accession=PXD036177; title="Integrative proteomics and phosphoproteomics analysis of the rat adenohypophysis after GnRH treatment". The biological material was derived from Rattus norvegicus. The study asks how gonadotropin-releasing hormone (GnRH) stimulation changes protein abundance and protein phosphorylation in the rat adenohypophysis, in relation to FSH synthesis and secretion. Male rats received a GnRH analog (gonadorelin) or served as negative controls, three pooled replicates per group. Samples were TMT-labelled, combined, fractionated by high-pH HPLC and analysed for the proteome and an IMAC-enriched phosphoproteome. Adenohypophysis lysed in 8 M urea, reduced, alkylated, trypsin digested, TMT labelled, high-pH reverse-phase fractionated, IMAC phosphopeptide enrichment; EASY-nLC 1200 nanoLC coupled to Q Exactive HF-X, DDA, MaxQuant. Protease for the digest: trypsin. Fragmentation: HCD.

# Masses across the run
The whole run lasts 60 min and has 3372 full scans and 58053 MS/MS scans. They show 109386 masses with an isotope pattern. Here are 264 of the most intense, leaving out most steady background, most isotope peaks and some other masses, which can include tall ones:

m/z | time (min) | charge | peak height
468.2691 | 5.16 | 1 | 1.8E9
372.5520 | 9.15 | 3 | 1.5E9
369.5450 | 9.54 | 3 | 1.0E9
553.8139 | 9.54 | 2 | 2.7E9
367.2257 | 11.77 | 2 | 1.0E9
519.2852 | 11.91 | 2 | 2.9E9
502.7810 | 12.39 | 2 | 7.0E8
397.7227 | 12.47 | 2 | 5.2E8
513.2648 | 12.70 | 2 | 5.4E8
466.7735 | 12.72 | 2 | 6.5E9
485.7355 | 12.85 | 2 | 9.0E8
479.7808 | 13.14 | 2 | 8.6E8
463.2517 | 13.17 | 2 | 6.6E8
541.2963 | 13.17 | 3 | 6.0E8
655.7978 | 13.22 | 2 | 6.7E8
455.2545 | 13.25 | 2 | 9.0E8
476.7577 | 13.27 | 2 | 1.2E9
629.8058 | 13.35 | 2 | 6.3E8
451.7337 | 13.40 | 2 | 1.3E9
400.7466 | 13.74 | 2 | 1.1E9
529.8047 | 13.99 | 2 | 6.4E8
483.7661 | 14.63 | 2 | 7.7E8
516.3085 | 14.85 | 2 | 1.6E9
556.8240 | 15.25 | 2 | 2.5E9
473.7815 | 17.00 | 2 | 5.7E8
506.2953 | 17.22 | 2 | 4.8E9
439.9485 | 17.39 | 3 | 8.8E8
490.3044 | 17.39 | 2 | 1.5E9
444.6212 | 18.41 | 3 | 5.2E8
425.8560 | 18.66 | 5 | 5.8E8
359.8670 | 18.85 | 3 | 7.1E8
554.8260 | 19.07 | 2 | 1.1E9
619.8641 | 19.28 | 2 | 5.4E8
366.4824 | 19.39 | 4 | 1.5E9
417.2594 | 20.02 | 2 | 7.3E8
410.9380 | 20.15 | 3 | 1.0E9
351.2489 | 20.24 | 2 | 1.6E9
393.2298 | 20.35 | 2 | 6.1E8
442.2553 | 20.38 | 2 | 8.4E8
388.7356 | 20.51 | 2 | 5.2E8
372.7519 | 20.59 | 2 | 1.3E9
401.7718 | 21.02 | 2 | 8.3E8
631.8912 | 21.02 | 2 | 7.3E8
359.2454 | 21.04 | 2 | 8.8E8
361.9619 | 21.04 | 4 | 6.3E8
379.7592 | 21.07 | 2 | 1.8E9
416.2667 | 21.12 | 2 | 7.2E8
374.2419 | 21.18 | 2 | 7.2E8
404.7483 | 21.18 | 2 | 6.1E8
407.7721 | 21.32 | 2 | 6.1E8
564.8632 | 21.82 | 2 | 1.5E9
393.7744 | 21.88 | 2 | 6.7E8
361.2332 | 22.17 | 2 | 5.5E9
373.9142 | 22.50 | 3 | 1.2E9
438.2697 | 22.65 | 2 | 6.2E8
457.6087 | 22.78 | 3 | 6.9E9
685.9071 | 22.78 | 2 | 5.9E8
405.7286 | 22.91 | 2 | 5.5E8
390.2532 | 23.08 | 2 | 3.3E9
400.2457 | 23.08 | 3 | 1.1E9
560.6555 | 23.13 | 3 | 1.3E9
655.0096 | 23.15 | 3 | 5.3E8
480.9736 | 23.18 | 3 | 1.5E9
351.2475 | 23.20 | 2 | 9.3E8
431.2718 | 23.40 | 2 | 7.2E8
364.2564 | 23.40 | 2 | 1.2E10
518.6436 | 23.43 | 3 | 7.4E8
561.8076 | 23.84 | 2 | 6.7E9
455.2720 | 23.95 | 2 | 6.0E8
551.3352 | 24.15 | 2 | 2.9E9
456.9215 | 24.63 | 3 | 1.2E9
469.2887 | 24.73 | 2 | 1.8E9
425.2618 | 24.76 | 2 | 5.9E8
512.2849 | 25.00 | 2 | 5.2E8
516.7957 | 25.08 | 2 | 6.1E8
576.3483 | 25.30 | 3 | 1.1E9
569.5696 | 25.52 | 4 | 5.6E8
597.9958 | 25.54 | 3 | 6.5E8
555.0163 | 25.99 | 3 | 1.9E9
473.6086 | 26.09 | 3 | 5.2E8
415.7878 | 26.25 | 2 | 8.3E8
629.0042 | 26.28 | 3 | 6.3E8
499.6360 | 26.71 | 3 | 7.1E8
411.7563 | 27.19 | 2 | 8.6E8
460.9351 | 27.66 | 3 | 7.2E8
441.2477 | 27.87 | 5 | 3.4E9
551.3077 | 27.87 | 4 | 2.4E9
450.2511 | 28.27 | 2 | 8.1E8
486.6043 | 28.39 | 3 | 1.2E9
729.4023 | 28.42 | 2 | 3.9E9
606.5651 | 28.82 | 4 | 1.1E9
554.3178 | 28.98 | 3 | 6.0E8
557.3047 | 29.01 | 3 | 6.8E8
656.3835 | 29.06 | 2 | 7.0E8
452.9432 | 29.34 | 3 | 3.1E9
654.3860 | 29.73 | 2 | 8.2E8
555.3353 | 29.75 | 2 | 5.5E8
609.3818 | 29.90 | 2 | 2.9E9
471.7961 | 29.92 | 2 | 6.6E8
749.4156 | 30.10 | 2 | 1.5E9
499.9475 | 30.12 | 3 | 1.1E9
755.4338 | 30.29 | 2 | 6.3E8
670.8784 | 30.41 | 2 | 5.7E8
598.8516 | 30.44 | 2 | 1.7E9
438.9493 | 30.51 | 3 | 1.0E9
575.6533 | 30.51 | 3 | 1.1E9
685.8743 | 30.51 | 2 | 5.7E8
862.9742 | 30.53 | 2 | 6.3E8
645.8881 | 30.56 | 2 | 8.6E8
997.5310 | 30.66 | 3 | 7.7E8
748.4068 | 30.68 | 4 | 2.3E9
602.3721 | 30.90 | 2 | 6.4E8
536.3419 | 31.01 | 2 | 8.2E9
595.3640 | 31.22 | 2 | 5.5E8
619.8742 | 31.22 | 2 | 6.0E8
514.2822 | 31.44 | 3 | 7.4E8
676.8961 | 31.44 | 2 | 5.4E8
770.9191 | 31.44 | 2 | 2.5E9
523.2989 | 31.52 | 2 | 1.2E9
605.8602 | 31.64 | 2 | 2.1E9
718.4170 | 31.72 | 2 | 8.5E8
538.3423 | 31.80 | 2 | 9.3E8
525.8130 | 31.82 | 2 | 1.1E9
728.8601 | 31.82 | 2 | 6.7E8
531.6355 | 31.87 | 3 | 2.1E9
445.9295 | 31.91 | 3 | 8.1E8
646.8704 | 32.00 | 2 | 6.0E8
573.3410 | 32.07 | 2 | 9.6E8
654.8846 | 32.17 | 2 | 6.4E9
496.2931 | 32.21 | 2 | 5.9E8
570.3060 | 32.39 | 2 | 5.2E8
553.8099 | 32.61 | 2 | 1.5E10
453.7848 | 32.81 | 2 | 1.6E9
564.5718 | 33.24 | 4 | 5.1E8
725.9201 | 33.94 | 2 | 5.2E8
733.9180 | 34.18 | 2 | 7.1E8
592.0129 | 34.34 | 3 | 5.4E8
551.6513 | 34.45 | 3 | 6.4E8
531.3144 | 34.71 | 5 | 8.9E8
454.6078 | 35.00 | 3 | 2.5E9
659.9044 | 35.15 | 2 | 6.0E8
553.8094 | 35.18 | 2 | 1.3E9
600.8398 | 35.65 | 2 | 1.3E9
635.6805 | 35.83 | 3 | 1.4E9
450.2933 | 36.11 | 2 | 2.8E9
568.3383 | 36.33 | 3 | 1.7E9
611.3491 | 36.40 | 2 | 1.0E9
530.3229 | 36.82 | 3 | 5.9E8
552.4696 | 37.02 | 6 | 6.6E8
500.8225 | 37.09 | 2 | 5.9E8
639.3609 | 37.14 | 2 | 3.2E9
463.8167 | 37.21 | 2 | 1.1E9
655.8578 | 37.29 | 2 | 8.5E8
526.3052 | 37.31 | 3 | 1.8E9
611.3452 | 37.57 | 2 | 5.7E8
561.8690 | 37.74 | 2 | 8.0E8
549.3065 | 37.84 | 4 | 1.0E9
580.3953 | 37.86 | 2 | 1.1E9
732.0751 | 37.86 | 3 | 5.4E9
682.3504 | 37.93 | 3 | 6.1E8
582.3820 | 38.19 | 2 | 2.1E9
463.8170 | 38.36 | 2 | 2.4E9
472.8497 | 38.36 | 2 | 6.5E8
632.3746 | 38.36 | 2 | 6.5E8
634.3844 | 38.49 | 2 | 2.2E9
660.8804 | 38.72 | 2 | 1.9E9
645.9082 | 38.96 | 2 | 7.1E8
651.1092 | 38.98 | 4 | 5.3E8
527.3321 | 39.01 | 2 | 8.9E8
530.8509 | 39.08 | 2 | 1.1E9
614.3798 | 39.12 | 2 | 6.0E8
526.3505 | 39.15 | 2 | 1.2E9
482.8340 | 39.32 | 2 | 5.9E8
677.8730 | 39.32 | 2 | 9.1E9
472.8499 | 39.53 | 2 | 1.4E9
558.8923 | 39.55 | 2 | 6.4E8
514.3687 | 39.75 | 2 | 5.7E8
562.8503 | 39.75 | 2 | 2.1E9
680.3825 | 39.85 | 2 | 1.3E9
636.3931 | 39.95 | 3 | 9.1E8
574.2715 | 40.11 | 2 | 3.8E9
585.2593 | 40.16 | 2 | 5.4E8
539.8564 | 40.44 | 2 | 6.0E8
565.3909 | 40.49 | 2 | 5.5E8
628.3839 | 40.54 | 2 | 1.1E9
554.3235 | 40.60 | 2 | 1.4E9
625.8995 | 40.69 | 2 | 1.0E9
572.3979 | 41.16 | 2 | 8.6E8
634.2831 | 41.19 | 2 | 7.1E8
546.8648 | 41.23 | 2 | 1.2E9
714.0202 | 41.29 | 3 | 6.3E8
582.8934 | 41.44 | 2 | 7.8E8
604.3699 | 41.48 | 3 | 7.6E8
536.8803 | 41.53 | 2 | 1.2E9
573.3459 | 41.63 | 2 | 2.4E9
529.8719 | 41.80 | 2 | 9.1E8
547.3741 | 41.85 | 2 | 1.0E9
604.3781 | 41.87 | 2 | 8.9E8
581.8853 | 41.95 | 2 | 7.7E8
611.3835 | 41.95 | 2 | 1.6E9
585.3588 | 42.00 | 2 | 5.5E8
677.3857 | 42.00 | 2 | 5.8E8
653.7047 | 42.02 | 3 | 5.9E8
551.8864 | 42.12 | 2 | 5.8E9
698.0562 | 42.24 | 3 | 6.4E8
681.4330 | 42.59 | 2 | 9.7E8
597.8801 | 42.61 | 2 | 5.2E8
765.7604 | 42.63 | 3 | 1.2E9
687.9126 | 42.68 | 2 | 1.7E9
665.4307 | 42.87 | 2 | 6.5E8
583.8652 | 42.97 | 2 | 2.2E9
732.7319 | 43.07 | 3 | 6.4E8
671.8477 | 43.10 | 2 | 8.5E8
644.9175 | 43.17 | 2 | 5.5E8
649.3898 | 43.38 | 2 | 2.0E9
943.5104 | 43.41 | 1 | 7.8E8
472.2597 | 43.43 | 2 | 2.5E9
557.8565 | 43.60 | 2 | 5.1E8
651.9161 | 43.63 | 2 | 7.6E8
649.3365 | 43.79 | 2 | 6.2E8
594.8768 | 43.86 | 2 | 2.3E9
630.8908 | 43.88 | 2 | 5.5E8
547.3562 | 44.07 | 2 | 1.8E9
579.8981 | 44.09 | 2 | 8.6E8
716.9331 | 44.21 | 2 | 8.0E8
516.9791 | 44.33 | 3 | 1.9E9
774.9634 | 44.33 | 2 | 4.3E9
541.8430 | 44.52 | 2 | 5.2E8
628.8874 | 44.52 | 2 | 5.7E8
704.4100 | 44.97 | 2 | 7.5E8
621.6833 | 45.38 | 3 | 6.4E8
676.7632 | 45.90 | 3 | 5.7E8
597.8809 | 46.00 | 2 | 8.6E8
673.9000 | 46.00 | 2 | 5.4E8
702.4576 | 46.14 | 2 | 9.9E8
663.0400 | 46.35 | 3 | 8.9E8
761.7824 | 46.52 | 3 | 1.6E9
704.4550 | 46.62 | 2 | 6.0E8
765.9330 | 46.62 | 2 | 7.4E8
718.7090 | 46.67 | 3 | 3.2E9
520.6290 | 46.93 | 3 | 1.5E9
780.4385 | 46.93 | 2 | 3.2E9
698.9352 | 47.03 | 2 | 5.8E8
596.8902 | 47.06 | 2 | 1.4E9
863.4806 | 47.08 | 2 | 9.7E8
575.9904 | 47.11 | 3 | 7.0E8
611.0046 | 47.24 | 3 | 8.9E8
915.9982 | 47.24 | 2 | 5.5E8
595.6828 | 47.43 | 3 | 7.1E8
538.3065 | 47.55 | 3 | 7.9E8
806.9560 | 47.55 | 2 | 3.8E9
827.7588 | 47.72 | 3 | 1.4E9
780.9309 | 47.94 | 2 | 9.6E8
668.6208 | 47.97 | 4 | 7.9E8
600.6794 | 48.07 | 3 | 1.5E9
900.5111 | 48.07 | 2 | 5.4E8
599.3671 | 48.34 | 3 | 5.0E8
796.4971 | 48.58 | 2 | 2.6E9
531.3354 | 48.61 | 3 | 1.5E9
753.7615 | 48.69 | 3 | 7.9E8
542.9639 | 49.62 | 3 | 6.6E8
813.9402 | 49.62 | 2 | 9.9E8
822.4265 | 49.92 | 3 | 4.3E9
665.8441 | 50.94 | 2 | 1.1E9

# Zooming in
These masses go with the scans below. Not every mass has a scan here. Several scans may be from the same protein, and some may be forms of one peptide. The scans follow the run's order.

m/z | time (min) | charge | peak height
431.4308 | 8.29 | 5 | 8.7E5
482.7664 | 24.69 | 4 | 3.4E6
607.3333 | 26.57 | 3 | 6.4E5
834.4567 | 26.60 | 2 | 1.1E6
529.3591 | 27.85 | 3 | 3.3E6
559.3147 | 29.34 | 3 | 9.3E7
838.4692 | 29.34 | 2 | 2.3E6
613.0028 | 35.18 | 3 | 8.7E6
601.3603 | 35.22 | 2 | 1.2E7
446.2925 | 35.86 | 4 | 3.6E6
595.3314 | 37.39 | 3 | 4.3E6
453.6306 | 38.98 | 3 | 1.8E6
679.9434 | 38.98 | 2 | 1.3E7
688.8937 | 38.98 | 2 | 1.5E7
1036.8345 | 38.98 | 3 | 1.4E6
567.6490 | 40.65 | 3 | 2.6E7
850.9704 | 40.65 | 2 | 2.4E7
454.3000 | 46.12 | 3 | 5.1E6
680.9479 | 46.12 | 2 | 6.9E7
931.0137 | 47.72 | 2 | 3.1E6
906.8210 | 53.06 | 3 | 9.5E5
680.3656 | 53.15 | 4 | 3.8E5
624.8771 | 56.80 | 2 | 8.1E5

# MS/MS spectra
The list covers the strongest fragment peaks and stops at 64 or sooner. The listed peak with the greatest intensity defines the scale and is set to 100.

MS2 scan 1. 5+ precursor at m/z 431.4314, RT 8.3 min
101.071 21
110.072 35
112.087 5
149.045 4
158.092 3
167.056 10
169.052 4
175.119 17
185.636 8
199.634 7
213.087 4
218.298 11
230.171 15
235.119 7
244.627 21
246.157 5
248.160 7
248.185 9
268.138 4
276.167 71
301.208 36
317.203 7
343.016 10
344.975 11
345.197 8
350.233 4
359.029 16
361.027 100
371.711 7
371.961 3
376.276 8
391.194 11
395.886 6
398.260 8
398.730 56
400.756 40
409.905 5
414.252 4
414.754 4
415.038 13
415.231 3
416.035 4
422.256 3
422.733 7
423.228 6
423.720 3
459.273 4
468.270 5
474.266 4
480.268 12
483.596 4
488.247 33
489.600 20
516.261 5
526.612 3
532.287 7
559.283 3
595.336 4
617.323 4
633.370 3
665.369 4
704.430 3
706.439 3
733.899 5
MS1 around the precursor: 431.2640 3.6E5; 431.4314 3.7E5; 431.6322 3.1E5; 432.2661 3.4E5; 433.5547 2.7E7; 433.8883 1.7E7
Marked peaks:
175.119 → y1 +R
276.167 → y2 +T
391.194 → y3 +D
488.247 → y4 +P
244.627 → y4²⁺
559.283 → y5 +A
301.208 → b1 +[TMT6plex]-A
398.260 → b2 +P
665.369 → b10²⁺
733.899 → b11²⁺ +H
489.600 → b11³⁺
532.287 → b12³⁺ +Q
158.092 → y1-NH3
101.071 → imm Q
110.072 → imm H
112.087 → imm R-NH3
230.171 → tag ion
Peptide matches: {"[TMT6plex]-APPPHTM[Oxidation]RPVHQAPDTR": "very strong, 99%"}

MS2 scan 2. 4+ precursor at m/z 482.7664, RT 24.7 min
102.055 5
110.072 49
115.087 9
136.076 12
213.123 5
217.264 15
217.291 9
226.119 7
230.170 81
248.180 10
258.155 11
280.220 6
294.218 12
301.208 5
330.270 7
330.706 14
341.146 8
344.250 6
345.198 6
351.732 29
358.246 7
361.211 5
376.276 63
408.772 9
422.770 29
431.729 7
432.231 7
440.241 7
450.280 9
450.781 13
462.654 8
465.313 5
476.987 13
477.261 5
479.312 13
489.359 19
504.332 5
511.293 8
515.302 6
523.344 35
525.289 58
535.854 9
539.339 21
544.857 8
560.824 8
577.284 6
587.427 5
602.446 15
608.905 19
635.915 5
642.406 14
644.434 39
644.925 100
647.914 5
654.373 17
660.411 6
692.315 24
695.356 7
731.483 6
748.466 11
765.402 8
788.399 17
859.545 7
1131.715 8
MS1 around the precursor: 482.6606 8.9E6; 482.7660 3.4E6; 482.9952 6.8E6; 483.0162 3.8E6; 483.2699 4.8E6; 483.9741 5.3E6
Marked peaks:
376.276 → y1 +K[TMT6plex]
539.339 → y2 +Y
440.241 → y5²⁺ +PQD
361.211 → b1 +[TMT6plex]-M
577.284 → b3 +SE
692.315 → b4 +D
525.289 → b5²⁺ +K[TMT6plex]
695.356 → b8²⁺ +PQD
765.402 → y4-NH3
431.729 → y5-NH3²⁺
341.146 → PQD internal
102.055 → imm E
136.076 → imm Y
230.170 → tag ion
432.231 → y5-NH3²⁺ 13C
Peptide matches: {"[TMT6plex]-MSEDK[TMT6plex]PQDYK[TMT6plex]": "very strong, 99%"}

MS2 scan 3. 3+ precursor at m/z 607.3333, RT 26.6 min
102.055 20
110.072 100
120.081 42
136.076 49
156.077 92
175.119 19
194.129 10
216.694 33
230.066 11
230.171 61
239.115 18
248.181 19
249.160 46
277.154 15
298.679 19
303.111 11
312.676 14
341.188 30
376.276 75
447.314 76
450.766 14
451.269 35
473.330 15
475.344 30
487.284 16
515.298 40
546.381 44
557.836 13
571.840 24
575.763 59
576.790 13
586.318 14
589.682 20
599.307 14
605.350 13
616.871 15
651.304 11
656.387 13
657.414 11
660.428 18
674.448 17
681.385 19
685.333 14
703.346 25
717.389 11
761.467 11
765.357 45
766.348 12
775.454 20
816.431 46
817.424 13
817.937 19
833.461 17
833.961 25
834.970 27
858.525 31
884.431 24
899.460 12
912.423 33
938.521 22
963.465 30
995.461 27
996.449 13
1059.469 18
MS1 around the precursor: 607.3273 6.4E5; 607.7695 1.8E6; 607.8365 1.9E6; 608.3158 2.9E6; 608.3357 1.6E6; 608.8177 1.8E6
Marked peaks: no ion series assigned
Peptide matches: no confident match

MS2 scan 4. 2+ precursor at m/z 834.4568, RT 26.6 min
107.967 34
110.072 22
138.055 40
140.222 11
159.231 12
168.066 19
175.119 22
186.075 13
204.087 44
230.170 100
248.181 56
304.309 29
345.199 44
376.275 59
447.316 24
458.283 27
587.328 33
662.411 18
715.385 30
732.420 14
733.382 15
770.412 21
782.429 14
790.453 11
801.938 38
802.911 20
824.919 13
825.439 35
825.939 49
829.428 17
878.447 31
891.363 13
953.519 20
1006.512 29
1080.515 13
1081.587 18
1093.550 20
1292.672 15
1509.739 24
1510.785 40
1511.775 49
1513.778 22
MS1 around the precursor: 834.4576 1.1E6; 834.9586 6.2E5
Marked peaks:
376.275 → y1 +K[TMT6plex]
447.316 → y2 +A
662.411 → y4 +SQ
790.453 → y5 +Q
953.519 → y6 +Y
1081.587 → y7 +Q
345.199 → b1 +[TMT6plex]-D
458.283 → b2 +L
587.328 → b3 +Q[Deamidated]
715.385 → b4 +Q
878.447 → b5 +Y
1006.512 → b6 +Q
1093.550 → b7 +S
825.439 → precursor-H2O²⁺
825.939 → precursor-NH3²⁺
230.170 → tag ion
Peptide matches: {"[TMT6plex]-DLQ[Deamidated]QYQSQAK[TMT6plex]": "very strong, 99%"}

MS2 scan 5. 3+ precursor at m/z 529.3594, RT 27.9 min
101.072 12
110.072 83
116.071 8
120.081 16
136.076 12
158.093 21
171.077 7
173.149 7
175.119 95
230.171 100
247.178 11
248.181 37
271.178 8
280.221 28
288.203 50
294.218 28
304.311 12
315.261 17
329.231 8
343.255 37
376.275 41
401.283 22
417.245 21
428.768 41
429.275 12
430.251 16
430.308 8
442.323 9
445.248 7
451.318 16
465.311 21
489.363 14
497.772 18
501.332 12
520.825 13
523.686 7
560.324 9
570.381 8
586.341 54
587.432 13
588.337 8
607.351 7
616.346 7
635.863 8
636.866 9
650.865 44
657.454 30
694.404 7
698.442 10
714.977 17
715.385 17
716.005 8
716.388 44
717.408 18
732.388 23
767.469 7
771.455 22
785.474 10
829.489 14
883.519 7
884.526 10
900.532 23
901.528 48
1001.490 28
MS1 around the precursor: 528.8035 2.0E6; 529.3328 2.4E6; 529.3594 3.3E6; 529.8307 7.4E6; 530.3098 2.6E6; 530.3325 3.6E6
Marked peaks:
376.275 → y1 +K[TMT6plex]
489.363 → y2 +L
657.454 → y4 +PA
329.231 → y4²⁺
587.432 → b1 +[TMT6plex]-K[TMT6plex]
294.218 → b1²⁺
401.283 → b3²⁺ +IT
465.311 → b4²⁺ +Q
523.686 → precursor-NH3³⁺
101.072 → imm Q
230.171 → tag ion
Peptide matches: {"[TMT6plex]-K[TMT6plex]ITQPALK[TMT6plex]": "weak, 60%"}

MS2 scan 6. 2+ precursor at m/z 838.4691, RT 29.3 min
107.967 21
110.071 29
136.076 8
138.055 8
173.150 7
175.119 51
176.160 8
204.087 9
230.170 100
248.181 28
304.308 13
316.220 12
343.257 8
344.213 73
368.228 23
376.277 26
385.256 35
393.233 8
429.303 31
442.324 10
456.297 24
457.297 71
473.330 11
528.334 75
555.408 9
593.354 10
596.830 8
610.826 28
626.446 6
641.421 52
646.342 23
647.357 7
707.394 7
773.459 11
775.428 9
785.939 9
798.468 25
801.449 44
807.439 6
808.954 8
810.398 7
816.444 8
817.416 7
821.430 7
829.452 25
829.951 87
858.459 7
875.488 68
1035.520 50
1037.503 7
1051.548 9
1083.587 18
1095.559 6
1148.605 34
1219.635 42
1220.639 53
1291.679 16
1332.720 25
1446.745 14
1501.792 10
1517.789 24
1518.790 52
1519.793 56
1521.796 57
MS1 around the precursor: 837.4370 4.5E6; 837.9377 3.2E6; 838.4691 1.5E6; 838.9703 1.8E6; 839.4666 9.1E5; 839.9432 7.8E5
Marked peaks:
175.119 → y1 +R
385.256 → y3 +PL
456.297 → y4 +A
593.354 → y5 +H
707.394 → y6 +N
875.488 → y8 +PA
1035.520 → y9 +C[Carbamidomethyl]
1148.605 → y10 +L
1219.635 → y11 +A
1332.720 → y12 +L
344.213 → b1 +[TMT6plex]-N
457.297 → b2 +L
528.334 → b3 +A
641.421 → b4 +L
801.449 → b5 +C[Carbamidomethyl]
1083.587 → b8 +PAN
1220.639 → b9 +H
610.826 → b9²⁺
1291.679 → b10 +A
646.342 → b10²⁺
368.228 → y3-NH3
858.459 → y8-NH3
316.220 → a1
429.303 → a2
773.459 → a5
829.452 → precursor-H2O²⁺
829.951 → precursor-NH3²⁺
110.071 → imm H
230.170 → tag ion
Peptide matches: {"[TMT6plex]-NLALC[Carbamidomethyl]PANHAPLR": "very strong, 99%"}

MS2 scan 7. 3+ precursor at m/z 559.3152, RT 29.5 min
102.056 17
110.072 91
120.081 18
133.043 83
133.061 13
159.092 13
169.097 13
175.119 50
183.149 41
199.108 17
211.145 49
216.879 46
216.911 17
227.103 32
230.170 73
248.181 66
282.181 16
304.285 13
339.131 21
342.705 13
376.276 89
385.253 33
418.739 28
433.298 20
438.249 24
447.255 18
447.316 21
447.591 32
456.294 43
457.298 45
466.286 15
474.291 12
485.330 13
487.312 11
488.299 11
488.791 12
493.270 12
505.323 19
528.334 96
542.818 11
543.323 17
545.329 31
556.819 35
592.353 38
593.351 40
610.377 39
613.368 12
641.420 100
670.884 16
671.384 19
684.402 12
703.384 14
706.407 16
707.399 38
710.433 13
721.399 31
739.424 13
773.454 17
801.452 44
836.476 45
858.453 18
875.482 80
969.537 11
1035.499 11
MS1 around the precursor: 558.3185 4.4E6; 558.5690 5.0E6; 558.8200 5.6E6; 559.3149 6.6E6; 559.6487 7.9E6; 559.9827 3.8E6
The same neutral mass as scan 6, at another charge and at about the same time. Shared peaks include that scan's b5, y1, y3, y4, y5, y6, y8 and y9.
Marked peaks:
175.119 → y1 +R
385.253 → y3 +PL
456.294 → y4 +A
593.351 → y5 +H
707.399 → y6 +N
875.482 → y8 +PA
438.249 → y8²⁺
1035.499 → y9 +C[Carbamidomethyl]
457.298 → b2 +[TMT6plex]-NL
528.334 → b3 +A
641.420 → b4 +L
801.452 → b5 +C[Carbamidomethyl]
969.537 → b7 +PA
858.453 → y8-NH3
773.454 → a5
282.181 → APL internal
110.072 → imm H
133.043 → imm C(cam)
230.170 → tag ion
Peptide matches: {"[TMT6plex]-NLALC[Carbamidomethyl]PANHAPLR": "very strong, 99%"}

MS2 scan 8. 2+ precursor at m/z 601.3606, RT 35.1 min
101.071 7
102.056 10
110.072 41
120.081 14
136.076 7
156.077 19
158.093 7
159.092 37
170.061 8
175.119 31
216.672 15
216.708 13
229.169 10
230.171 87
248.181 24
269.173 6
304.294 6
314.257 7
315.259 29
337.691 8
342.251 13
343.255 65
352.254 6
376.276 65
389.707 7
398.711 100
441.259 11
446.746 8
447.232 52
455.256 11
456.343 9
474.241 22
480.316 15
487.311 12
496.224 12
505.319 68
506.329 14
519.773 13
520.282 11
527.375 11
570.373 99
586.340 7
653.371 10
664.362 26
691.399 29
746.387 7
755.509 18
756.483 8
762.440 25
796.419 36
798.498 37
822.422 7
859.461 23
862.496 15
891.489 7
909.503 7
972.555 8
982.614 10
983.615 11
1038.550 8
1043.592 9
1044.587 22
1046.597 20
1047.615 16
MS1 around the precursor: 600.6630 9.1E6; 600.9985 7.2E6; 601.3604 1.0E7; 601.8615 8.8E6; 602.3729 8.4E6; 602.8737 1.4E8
Marked peaks:
175.119 → y1 +R
447.232 → y5
746.387 → y8 +AID
859.461 → y9 +L
343.255 → b1 +[TMT6plex]-I
456.343 → b2 +L
527.375 → b3 +A
158.093 → y1-NH3
315.259 → a1
230.171 → tag ion
Peptide matches: {"[TMT6plex]-ILAIDGGGTR": "moderate, 70%"}
Likely interfering peptide: [TMT6plex]-LHGSGDLEAWEK[TMT6plex]/3 at m/z 600.66, with y1 376.276, b2 480.316, y2 505.319, y3 691.399, y4 762.440, b6 796.419, b7 909.503, b8 1038.550

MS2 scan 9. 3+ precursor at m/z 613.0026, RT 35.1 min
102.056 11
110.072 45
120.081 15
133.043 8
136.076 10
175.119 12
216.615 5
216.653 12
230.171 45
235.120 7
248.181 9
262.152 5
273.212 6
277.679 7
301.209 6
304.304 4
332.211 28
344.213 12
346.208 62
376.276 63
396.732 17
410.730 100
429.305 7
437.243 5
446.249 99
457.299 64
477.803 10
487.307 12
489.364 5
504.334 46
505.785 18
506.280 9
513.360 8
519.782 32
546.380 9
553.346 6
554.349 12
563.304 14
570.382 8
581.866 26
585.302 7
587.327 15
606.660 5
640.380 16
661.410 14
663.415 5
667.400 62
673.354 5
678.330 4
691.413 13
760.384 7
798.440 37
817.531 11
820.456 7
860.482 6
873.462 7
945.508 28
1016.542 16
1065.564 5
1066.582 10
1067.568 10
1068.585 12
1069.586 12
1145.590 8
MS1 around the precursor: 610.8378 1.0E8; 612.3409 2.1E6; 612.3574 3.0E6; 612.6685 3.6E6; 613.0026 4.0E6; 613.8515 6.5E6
Marked peaks:
376.276 → y1 +K[TMT6plex]
504.334 → y2 +Q
667.400 → y3 +Y
798.440 → y4 +M
945.508 → y5 +F
1016.542 → y6 +A
1145.590 → y7 +E
344.213 → b1 +[TMT6plex]-N
457.299 → b2 +I
554.349 → b3 +P
691.413 → b4 +H
346.208 → b4²⁺
820.456 → b5 +E
410.730 → b5²⁺
446.249 → b6²⁺ +A
519.782 → b7²⁺ +F
585.302 → b8²⁺ +M
487.307 → y2-NH3
437.243 → b6-H2O²⁺
429.305 → a2
663.415 → a4
606.660 → precursor-H2O³⁺
235.120 → PH internal
102.056 → imm E
110.072 → imm H
120.081 → imm F
136.076 → imm Y
230.171 → tag ion
Peptide matches: {"[TMT6plex]-NIPHEAFMYQK[TMT6plex] at M+1": "very strong, 99%"}

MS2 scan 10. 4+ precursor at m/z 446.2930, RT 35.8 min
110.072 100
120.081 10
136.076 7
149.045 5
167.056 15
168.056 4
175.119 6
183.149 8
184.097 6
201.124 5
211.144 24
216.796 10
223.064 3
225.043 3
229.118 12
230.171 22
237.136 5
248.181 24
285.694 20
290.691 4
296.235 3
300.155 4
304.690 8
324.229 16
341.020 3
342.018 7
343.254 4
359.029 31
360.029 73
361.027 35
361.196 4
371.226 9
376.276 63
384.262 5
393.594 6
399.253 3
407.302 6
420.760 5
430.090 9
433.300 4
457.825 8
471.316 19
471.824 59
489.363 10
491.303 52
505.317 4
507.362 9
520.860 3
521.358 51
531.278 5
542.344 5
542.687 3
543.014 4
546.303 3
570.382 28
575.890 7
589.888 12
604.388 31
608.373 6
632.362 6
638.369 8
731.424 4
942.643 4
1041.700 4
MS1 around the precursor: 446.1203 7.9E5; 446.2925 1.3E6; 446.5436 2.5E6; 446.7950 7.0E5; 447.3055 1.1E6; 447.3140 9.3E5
Marked peaks:
376.276 → y1 +K[TMT6plex]
491.303 → y2 +D
604.388 → y3 +I
371.226 → y4²⁺ +H
420.760 → y5²⁺ +V
407.302 → b3²⁺ +[TMT6plex]-K[TMT6plex]IL
942.643 → b4 +E
471.824 → b4²⁺
1041.700 → b5 +V
521.358 → b5²⁺
589.888 → b6²⁺ +H
393.594 → b6³⁺
201.124 → EV-CO internal
229.118 → EV internal
237.136 → VH internal
110.072 → imm H
230.171 → tag ion
Peptide matches: {"[TMT6plex]-K[TMT6plex]ILEVHIDK[TMT6plex]": "very strong, 99%"}

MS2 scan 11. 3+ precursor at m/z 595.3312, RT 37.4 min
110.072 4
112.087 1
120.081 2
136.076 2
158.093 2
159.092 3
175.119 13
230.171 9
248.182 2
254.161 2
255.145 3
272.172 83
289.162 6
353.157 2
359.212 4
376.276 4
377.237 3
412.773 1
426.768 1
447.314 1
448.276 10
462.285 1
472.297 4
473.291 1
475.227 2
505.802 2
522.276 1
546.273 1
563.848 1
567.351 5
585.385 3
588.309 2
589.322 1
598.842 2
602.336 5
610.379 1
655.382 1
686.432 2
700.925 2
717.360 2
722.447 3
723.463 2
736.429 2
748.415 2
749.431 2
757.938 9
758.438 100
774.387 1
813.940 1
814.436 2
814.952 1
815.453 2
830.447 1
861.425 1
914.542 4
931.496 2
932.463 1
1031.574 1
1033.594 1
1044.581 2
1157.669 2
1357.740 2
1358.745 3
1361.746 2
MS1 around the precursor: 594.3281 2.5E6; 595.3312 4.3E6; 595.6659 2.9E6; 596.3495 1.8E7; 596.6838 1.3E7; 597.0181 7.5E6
Marked peaks:
175.119 → y1 +R
289.162 → y3 +GG
475.227 → y5 +AD
588.309 → y6 +L
774.387 → y7 +W
861.425 → y8 +S
932.463 → y9 +A
377.237 → b5²⁺
426.768 → b6²⁺ +V
462.285 → b7²⁺ +A
505.802 → b8²⁺ +S
598.842 → b9²⁺ +W
655.382 → b10²⁺ +L
748.415 → b12²⁺ +AD
158.093 → y1-NH3
736.429 → b5-NH3
589.322 → precursor-H2O³⁺
112.087 → imm R-NH3
159.092 → imm W
230.171 → tag ion
Peptide matches: {"[TMT6plex]-RPQAAVASWLADGGR": "strong, 90%"}

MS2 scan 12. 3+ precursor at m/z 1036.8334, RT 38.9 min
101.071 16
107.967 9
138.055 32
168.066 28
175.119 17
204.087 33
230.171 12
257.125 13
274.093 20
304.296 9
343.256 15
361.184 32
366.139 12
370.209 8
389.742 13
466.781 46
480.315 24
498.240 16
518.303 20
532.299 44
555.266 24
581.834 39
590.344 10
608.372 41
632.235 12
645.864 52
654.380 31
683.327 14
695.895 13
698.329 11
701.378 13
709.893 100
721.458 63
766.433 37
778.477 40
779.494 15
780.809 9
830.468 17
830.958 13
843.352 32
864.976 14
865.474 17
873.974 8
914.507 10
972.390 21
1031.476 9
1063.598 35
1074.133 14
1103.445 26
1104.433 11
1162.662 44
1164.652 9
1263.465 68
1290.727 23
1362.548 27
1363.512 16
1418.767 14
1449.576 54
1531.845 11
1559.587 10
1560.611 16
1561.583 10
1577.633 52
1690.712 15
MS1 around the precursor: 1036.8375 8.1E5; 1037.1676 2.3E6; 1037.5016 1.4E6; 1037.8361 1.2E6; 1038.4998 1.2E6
Marked peaks:
175.119 → y1 +R
361.184 → y3 +GE
498.240 → y4 +H
555.266 → y5 +G
683.327 → y6 +Q
843.352 → y7 +C[Carbamidomethyl]
972.390 → y8 +E
1103.445 → y9 +M
1263.465 → y10 +C[Carbamidomethyl]
632.235 → y10²⁺
1362.548 → y11 +V
1449.576 → y12 +S
1577.633 → y13 +Q
1690.712 → y14 +I
343.256 → b1 +[TMT6plex]-I
480.315 → b2 +H
608.372 → b3 +Q
721.458 → b4 +I
778.477 → b5 +G
389.742 → b5²⁺
466.781 → b7²⁺ +PG
1063.598 → b8 +M
532.299 → b8²⁺
1162.662 → b9 +V
581.834 → b9²⁺
1290.727 → b10 +Q
645.864 → b10²⁺
1418.767 → b11 +Q
709.893 → b11²⁺
1531.845 → b12 +I
766.433 → b12²⁺
830.468 → b13²⁺ +Q
873.974 → b14²⁺ +S
1560.611 → y13-NH3
780.809 → y13-NH3²⁺
701.378 → b11-NH3²⁺
864.976 → b14-H2O²⁺
865.474 → b14-NH3²⁺
914.507 → b15-H2O²⁺
257.125 → QQ internal
370.209 → QQI internal
101.071 → imm Q
230.171 → tag ion
Peptide matches: {"[TMT6plex]-IHQIGPGMVQQIQSVC[Carbamidomethyl]MEC[Carbamidomethyl]QGHGER": "very strong, 99%"}

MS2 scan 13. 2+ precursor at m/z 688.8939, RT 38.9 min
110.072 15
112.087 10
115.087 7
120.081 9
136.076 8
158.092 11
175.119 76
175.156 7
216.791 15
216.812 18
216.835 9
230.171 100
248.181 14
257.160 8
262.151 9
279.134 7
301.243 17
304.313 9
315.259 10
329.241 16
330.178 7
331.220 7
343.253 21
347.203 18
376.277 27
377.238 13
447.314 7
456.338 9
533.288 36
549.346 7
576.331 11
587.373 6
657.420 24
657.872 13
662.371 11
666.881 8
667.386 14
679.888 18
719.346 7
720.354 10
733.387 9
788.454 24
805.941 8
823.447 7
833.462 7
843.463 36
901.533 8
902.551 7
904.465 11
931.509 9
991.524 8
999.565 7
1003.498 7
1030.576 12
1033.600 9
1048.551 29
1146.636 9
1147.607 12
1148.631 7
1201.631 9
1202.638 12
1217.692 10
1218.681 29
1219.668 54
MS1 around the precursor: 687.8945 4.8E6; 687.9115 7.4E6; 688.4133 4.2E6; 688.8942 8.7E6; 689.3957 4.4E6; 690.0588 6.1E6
Marked peaks:
175.119 → y1 +R
347.203 → y3 +TA
833.462 → y7
991.524 → y9 +SA
1048.551 → y10 +G
329.241 → b1 +[TMT6plex]-V
657.420 → b5
788.454 → b6 +M
901.533 → b7 +I
1030.576 → b8 +E
158.092 → y1-NH3
330.178 → y3-NH3
301.243 → a1
679.888 → precursor-H2O²⁺
112.087 → imm R-NH3
230.171 → tag ion
Peptide matches: {"[TMT6plex]-VGSALMIETAR": "very strong, 99%"}

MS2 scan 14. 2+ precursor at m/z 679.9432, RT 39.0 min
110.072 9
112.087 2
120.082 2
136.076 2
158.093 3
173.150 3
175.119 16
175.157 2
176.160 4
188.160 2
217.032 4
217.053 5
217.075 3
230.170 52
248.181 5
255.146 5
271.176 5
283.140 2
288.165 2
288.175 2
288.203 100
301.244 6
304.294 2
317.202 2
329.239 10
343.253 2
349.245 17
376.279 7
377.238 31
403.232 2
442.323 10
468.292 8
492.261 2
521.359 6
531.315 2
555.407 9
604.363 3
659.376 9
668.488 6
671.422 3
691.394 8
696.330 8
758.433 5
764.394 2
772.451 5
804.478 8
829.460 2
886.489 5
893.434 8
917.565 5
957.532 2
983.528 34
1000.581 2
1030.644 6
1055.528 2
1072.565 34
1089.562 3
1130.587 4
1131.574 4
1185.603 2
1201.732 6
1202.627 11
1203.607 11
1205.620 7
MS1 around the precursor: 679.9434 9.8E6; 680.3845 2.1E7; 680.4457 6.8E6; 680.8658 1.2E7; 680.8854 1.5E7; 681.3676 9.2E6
Marked peaks:
376.279 → y1 +K[TMT6plex]
604.363 → y3 +NN
691.394 → y4 +S
804.478 → y5 +I
917.565 → y6 +I
1030.644 → y7 +L
329.239 → b1 +[TMT6plex]-V
442.323 → b2 +L
555.407 → b3 +I
668.488 → b4 +I
301.244 → a1
230.170 → tag ion
Peptide matches: {"[TMT6plex]-VLIISNNK[TMT6plex]": "strong, 90%"}
Likely interfering peptide: [TMT6plex]-FPGQLNADLR/2 at m/z 680.38, with y1 175.119, y2 288.203, y3 403.232, b3 531.315, b4 659.376, b5 772.451, b7 957.532, y9 983.528, b8 1072.565

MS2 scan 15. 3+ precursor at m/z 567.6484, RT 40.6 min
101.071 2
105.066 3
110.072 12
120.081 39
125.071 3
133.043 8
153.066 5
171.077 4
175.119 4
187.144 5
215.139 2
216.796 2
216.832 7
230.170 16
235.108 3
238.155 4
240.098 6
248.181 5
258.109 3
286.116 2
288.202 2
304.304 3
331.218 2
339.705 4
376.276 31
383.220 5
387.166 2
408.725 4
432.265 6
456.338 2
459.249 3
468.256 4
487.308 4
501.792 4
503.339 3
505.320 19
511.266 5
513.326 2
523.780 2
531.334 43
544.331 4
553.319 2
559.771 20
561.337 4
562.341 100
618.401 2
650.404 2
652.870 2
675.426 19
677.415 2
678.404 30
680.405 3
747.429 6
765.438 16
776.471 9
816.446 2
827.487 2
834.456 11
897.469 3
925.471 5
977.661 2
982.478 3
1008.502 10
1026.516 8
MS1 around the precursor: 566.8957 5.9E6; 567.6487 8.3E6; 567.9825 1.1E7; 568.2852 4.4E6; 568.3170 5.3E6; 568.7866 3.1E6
Marked peaks:
376.276 → y1 +K[TMT6plex]
505.320 → y2 +E
562.341 → y3 +G
675.426 → y4 +L
776.471 → y5 +T
331.218 → b1 +[TMT6plex]-T
432.265 → b2 +T
531.334 → b3 +V
678.404 → b4 +F
765.438 → b5 +S
925.471 → b6 +C[Carbamidomethyl]
1026.516 → b7 +T
487.308 → y2-H2O
544.331 → y3-H2O
513.326 → b3-H2O
747.429 → b5-H2O
1008.502 → b7-H2O
503.339 → a3
650.404 → a4
897.469 → a6
187.144 → TL-CO internal
215.139 → TL internal
235.108 → FS internal
120.081 → imm F
133.043 → imm C(cam)
230.170 → tag ion
Peptide matches: {"[TMT6plex]-TTVFSC[Carbamidomethyl]TLGEK[TMT6plex]": "very strong, 99%"}

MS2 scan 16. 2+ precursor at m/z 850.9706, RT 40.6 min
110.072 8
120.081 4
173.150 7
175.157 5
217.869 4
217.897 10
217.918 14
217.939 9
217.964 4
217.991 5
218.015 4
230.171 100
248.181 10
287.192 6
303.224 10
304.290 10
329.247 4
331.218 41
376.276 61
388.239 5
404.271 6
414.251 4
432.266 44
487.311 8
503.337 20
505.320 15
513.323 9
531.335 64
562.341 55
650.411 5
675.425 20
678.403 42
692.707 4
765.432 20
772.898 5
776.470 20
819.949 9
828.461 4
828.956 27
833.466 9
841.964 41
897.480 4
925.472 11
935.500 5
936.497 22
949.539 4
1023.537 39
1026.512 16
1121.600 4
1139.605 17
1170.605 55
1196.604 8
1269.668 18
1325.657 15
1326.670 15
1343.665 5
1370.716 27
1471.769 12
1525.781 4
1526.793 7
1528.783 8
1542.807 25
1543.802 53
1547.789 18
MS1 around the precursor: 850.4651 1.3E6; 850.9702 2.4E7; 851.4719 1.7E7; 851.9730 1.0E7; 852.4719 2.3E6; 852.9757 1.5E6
The same neutral mass as scan 15, at another charge and at about the same time. The peaks in common include that scan's b5, b6, b7, y1, y2, y3, y4 and y5.
Marked peaks:
376.276 → y1 +K[TMT6plex]
505.320 → y2 +E
562.341 → y3 +G
675.425 → y4 +L
776.470 → y5 +T
936.497 → y6 +C[Carbamidomethyl]
1023.537 → y7 +S
1170.605 → y8 +F
1269.668 → y9 +V
1370.716 → y10 +T
331.218 → b1 +[TMT6plex]-T
432.266 → b2 +T
531.335 → b3 +V
678.403 → b4 +F
765.432 → b5 +S
925.472 → b6 +C[Carbamidomethyl]
1026.512 → b7 +T
1139.605 → b8 +L
1196.604 → b9 +G
1325.657 → b10 +E
487.311 → y2-H2O
414.251 → b2-H2O
513.323 → b3-H2O
1121.600 → b8-H2O
303.224 → a1
404.271 → a2
503.337 → a3
650.411 → a4
841.964 → precursor-H2O²⁺
120.081 → imm F
230.171 → tag ion
1326.670 → b10 13C
Peptide matches: {"[TMT6plex]-TTVFSC[Carbamidomethyl]TLGEK[TMT6plex]": "very strong, 99%"}

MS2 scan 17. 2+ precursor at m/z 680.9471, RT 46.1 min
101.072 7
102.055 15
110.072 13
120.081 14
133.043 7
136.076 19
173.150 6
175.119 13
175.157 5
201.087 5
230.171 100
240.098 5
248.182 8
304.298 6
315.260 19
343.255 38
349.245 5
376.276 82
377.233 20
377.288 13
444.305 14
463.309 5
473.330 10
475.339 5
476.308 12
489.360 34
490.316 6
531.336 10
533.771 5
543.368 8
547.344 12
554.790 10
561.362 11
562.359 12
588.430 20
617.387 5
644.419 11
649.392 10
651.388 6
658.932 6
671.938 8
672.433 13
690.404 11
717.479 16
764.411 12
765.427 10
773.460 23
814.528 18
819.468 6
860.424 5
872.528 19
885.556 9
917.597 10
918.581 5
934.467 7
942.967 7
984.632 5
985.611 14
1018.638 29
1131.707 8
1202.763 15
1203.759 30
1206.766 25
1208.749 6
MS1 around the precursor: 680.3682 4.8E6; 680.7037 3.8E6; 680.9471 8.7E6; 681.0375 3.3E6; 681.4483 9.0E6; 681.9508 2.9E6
Marked peaks:
376.276 → y1 +K[TMT6plex]
489.360 → y2 +I
588.430 → y3 +V
717.479 → y4 +E
917.597 → y6 +SL
1018.638 → y7 +T
343.255 → b1 +[TMT6plex]-I
444.305 → b2 +T
531.336 → b3 +S
644.419 → b4 +L
773.460 → b5 +E
872.528 → b6 +V
985.611 → b7 +I
315.260 → a1
671.938 → precursor-H2O²⁺
672.433 → precursor-NH3²⁺
102.055 → imm E
230.171 → tag ion
Peptide matches: {"[TMT6plex]-ITSLEVIK[TMT6plex]": "very strong, 99%"}

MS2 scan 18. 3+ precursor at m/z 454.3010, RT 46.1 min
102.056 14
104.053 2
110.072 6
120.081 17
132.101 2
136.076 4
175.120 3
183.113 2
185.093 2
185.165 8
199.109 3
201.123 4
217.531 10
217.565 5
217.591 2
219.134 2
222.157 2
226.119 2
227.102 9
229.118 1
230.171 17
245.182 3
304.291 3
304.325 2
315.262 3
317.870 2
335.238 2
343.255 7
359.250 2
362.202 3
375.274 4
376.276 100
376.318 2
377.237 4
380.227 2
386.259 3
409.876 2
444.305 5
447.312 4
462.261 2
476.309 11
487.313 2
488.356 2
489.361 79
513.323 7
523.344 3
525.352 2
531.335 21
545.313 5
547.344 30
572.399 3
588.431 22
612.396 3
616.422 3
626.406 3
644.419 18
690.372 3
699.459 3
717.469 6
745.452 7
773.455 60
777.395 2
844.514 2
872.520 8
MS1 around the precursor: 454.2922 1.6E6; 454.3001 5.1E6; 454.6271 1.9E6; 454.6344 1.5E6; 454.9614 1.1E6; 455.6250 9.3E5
The same neutral mass as scan 17, in a different charge state and at about the same time. The peaks in common include scan 17's b3, b4, b5, b6, y1, y2, y3 and y4.
Marked peaks:
376.276 → y1 +K[TMT6plex]
489.361 → y2 +I
245.182 → y2²⁺
588.431 → y3 +V
717.469 → y4 +E
343.255 → b1 +[TMT6plex]-I
444.305 → b2 +T
531.335 → b3 +S
644.419 → b4 +L
773.455 → b5 +E
872.520 → b6 +V
359.250 → y1-NH3
699.459 → y4-H2O
513.323 → b3-H2O
626.406 → b4-H2O
315.262 → a1
616.422 → a4
183.113 → SL-H2O internal
201.123 → SL internal
229.118 → EV internal
102.056 → imm E
230.171 → tag ion
Peptide matches: {"[TMT6plex]-ITSLEVIK[TMT6plex]": "very strong, 99%"}

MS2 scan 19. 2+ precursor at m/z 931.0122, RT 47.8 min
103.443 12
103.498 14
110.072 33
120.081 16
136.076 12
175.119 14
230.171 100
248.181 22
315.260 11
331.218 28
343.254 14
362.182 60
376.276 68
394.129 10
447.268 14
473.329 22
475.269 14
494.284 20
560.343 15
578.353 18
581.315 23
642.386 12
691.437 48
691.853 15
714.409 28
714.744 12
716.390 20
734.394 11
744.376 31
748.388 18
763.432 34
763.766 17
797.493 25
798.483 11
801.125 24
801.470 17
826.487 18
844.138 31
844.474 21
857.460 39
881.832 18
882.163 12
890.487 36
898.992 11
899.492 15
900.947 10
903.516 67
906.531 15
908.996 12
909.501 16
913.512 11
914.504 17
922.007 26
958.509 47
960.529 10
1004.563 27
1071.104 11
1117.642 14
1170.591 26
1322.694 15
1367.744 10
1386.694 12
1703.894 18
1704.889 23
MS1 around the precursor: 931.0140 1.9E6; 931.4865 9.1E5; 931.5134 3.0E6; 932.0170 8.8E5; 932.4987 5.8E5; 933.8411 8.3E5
Marked peaks:
376.276 → y1 +K[TMT6plex]
578.353 → y2 +W[Oxidation]
691.437 → y3 +L
903.516 → y5 +PD
1004.563 → y6 +T
1117.642 → y7 +L
1367.744 → y9 +SY
331.218 → b1 +[TMT6plex]-T
494.284 → b2 +Y
581.315 → b3 +S
744.376 → b4 +Y
857.460 → b5 +L
958.509 → b6 +T
1170.591 → b8 +PD
560.343 → y2-H2O
922.007 → precursor-H2O²⁺
136.076 → imm Y
230.171 → tag ion
Peptide matches: {"[TMT6plex]-TYSYLTPDLW[Oxidation]K[TMT6plex]": "strong, 90%"}

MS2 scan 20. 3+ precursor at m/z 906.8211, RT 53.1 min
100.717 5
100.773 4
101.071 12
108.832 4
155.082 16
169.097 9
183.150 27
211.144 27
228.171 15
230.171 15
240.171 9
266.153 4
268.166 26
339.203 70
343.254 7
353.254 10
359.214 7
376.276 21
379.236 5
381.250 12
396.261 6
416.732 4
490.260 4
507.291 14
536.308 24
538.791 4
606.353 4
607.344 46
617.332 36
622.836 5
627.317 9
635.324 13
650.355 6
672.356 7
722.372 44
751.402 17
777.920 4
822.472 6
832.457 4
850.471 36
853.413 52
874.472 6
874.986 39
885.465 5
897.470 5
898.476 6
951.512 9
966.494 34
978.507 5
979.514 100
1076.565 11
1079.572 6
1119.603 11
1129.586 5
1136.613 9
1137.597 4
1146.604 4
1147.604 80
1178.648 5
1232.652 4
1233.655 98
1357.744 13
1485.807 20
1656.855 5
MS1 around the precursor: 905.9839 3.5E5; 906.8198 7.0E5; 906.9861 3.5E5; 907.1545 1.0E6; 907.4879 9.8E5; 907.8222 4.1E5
Marked peaks:
376.276 → y1 +K[TMT6plex]
536.308 → y2 +C[Carbamidomethyl]
607.344 → y3 +A
722.372 → y4 +D
853.413 → y5 +M
966.494 → y6 +L
1079.572 → y7 +L
1233.655 → y9 +PG
617.332 → y9²⁺
343.254 → b1 +[TMT6plex]-L
650.355 → b3 +FC[Carbamidomethyl]
751.402 → b4 +T
850.471 → b5 +V
979.514 → b6 +E
1076.565 → b7 +P
1147.604 → b8 +A
1357.744 → b10 +PL
1485.807 → b11 +Q
672.356 → y10-H2O²⁺
777.920 → y12-NH3²⁺
832.457 → b5-H2O
1129.586 → b8-H2O
822.472 → a5
1119.603 → a8
155.082 → PG internal
169.097 → PA internal
183.150 → PL-CO internal
211.144 → PL internal
268.166 → PGL internal
339.203 → PLQ internal
379.236 → PAPL internal
381.250 → PGLL internal
507.291 → PAPLQ internal
627.317 → PGLLMD internal
101.071 → imm Q
230.171 → tag ion
Peptide matches: {"[TMT6plex]-LFC[Carbamidomethyl]TVEPAPLQPGLLMDAC[Carbamidomethyl]K[TMT6plex]": "very strong, 99%"}

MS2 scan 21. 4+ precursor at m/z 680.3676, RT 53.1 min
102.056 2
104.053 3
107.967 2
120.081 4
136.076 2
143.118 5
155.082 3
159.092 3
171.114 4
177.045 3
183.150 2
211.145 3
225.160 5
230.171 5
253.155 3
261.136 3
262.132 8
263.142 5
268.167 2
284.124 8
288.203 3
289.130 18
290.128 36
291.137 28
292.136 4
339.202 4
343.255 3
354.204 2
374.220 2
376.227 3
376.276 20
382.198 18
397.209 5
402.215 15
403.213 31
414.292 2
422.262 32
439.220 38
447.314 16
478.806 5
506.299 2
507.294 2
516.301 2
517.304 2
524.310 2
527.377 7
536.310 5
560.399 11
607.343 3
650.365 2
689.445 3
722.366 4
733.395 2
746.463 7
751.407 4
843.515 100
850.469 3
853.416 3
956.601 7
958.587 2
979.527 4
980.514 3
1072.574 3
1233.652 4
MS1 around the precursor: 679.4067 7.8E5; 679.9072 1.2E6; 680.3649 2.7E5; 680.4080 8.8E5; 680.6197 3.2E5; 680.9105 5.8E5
The same neutral mass as scan 20, at another charge and at about the same time. Shared peaks include that scan's b5, b6, y1, y2, y3, y4, y5 and y9.
Marked peaks:
376.276 → y1 +K[TMT6plex]
536.310 → y2 +C[Carbamidomethyl]
607.343 → y3 +A
722.366 → y4 +D
853.416 → y5 +M
1233.652 → y9
343.255 → b1 +[TMT6plex]-L
650.365 → b3 +FC[Carbamidomethyl]
751.407 → b4 +T
850.469 → b5 +V
979.527 → b6 +E
733.395 → b4-H2O
102.056 → imm E
104.053 → imm M
120.081 → imm F
230.171 → tag ion
Peptide matches: {"[TMT6plex]-LFC[Carbamidomethyl]TVEPAPLQPGLLMDAC[Carbamidomethyl]K[TMT6plex]": "strong, 90%"}

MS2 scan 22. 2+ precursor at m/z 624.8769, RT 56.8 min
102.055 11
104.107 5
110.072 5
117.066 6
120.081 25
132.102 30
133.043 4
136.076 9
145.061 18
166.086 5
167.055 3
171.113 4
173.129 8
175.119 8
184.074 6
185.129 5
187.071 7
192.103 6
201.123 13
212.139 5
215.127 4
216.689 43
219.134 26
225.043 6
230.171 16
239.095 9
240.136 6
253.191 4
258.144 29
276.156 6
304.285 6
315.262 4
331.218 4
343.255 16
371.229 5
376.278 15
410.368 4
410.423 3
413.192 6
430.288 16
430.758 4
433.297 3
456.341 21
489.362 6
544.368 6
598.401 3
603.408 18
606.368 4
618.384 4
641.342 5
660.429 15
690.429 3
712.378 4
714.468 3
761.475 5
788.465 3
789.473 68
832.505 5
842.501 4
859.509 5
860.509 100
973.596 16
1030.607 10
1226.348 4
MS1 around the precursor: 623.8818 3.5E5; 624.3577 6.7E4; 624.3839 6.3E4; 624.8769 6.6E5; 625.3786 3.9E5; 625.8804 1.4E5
Marked peaks:
132.102 → y1 +L
219.134 → y2 +S
276.156 → y3 +G
343.255 → b1 +[TMT6plex]-I
456.341 → b2 +L
603.408 → b3 +F
660.429 → b4 +G
789.473 → b5 +E
860.509 → b6 +A
973.596 → b7 +L
1030.607 → b8 +G
201.123 → y2-H2O
258.144 → y3-H2O
371.229 → y4-H2O
842.501 → b6-H2O
315.262 → a1
761.475 → a5
117.066 → GS-CO internal
145.061 → GS internal
171.113 → LG internal
185.129 → AL internal
187.071 → GE internal
102.055 → imm E
120.081 → imm F
230.171 → tag ion
Peptide matches: {"[TMT6plex]-ILFGEALGSL": "very strong, 99%"}

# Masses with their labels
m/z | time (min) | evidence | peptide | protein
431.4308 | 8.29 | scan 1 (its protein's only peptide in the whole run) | [TMT6plex]-APPPHTM[Oxidation]RPVHQAPDTR | Zfyve19 (rests on one peptide)
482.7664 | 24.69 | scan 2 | [TMT6plex]-MSEDK[TMT6plex]PQDYK[TMT6plex] | Ctnnb1
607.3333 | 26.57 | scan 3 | not assigned | -
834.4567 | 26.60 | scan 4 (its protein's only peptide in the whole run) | [TMT6plex]-DLQ[Deamidated]QYQSQAK[TMT6plex] | Sec22b (rests on one peptide)
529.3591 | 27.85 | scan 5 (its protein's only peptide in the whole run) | [TMT6plex]-K[TMT6plex]ITQPALK[TMT6plex] (uncertain) | Lpcat2, if the peptide is right (rests on one peptide)
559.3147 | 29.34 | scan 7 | [TMT6plex]-NLALC[Carbamidomethyl]PANHAPLR | Ctnnb1
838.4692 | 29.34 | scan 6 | [TMT6plex]-NLALC[Carbamidomethyl]PANHAPLR | Ctnnb1
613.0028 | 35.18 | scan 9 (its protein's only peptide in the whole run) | [TMT6plex]-NIPHEAFMYQK[TMT6plex] at M+1 | Pank4 (rests on one peptide)
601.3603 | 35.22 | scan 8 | [TMT6plex]-ILAIDGGGTR (uncertain) | Pnpla8, if the peptide is right
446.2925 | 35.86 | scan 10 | [TMT6plex]-K[TMT6plex]ILEVHIDK[TMT6plex] | Dnaja1
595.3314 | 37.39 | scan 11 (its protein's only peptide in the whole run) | [TMT6plex]-RPQAAVASWLADGGR | Gxylt1 (rests on one peptide)
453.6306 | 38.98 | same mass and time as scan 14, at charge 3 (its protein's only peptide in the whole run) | [TMT6plex]-VLIISNNK[TMT6plex] | Sap25 (rests on one peptide)
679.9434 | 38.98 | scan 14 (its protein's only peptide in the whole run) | [TMT6plex]-VLIISNNK[TMT6plex] | Sap25 (rests on one peptide)
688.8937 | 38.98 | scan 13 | [TMT6plex]-VGSALMIETAR | Pnpla8
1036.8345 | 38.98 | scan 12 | [TMT6plex]-IHQIGPGMVQQIQSVC[Carbamidomethyl]MEC[Carbamidomethyl]QGHGER | Dnaja1
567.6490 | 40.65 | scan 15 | [TMT6plex]-TTVFSC[Carbamidomethyl]TLGEK[TMT6plex] | Fabp5
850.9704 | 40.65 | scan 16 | [TMT6plex]-TTVFSC[Carbamidomethyl]TLGEK[TMT6plex] | Fabp5
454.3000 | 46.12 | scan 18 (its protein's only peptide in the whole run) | [TMT6plex]-ITSLEVIK[TMT6plex] | Pf4 (rests on one peptide)
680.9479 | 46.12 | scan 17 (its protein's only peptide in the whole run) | [TMT6plex]-ITSLEVIK[TMT6plex] | Pf4 (rests on one peptide)
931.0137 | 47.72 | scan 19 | [TMT6plex]-TYSYLTPDLW[Oxidation]K[TMT6plex] | Rps2
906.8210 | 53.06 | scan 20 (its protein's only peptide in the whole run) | [TMT6plex]-LFC[Carbamidomethyl]TVEPAPLQPGLLMDAC[Carbamidomethyl]K[TMT6plex] | Trim35 (rests on one peptide)
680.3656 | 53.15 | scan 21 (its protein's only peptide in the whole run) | [TMT6plex]-LFC[Carbamidomethyl]TVEPAPLQPGLLMDAC[Carbamidomethyl]K[TMT6plex] | Trim35 (rests on one peptide)
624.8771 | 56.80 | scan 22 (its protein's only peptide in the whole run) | [TMT6plex]-ILFGEALGSL | Pisd (rests on one peptide)

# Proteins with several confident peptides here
- Scans 2, 6 and 7: 2 peptides of Catenin beta-1 (Ctnnb1, Q9WU82). These scans cover residues 516-528 and 662-671 of its 781 residues.
- Scans 10 and 12: 2 peptides of DnaJ homolog subfamily A member 1 (Dnaja1, P63036). These scans cover residues 162-186 and 206-214 of its 397 residues.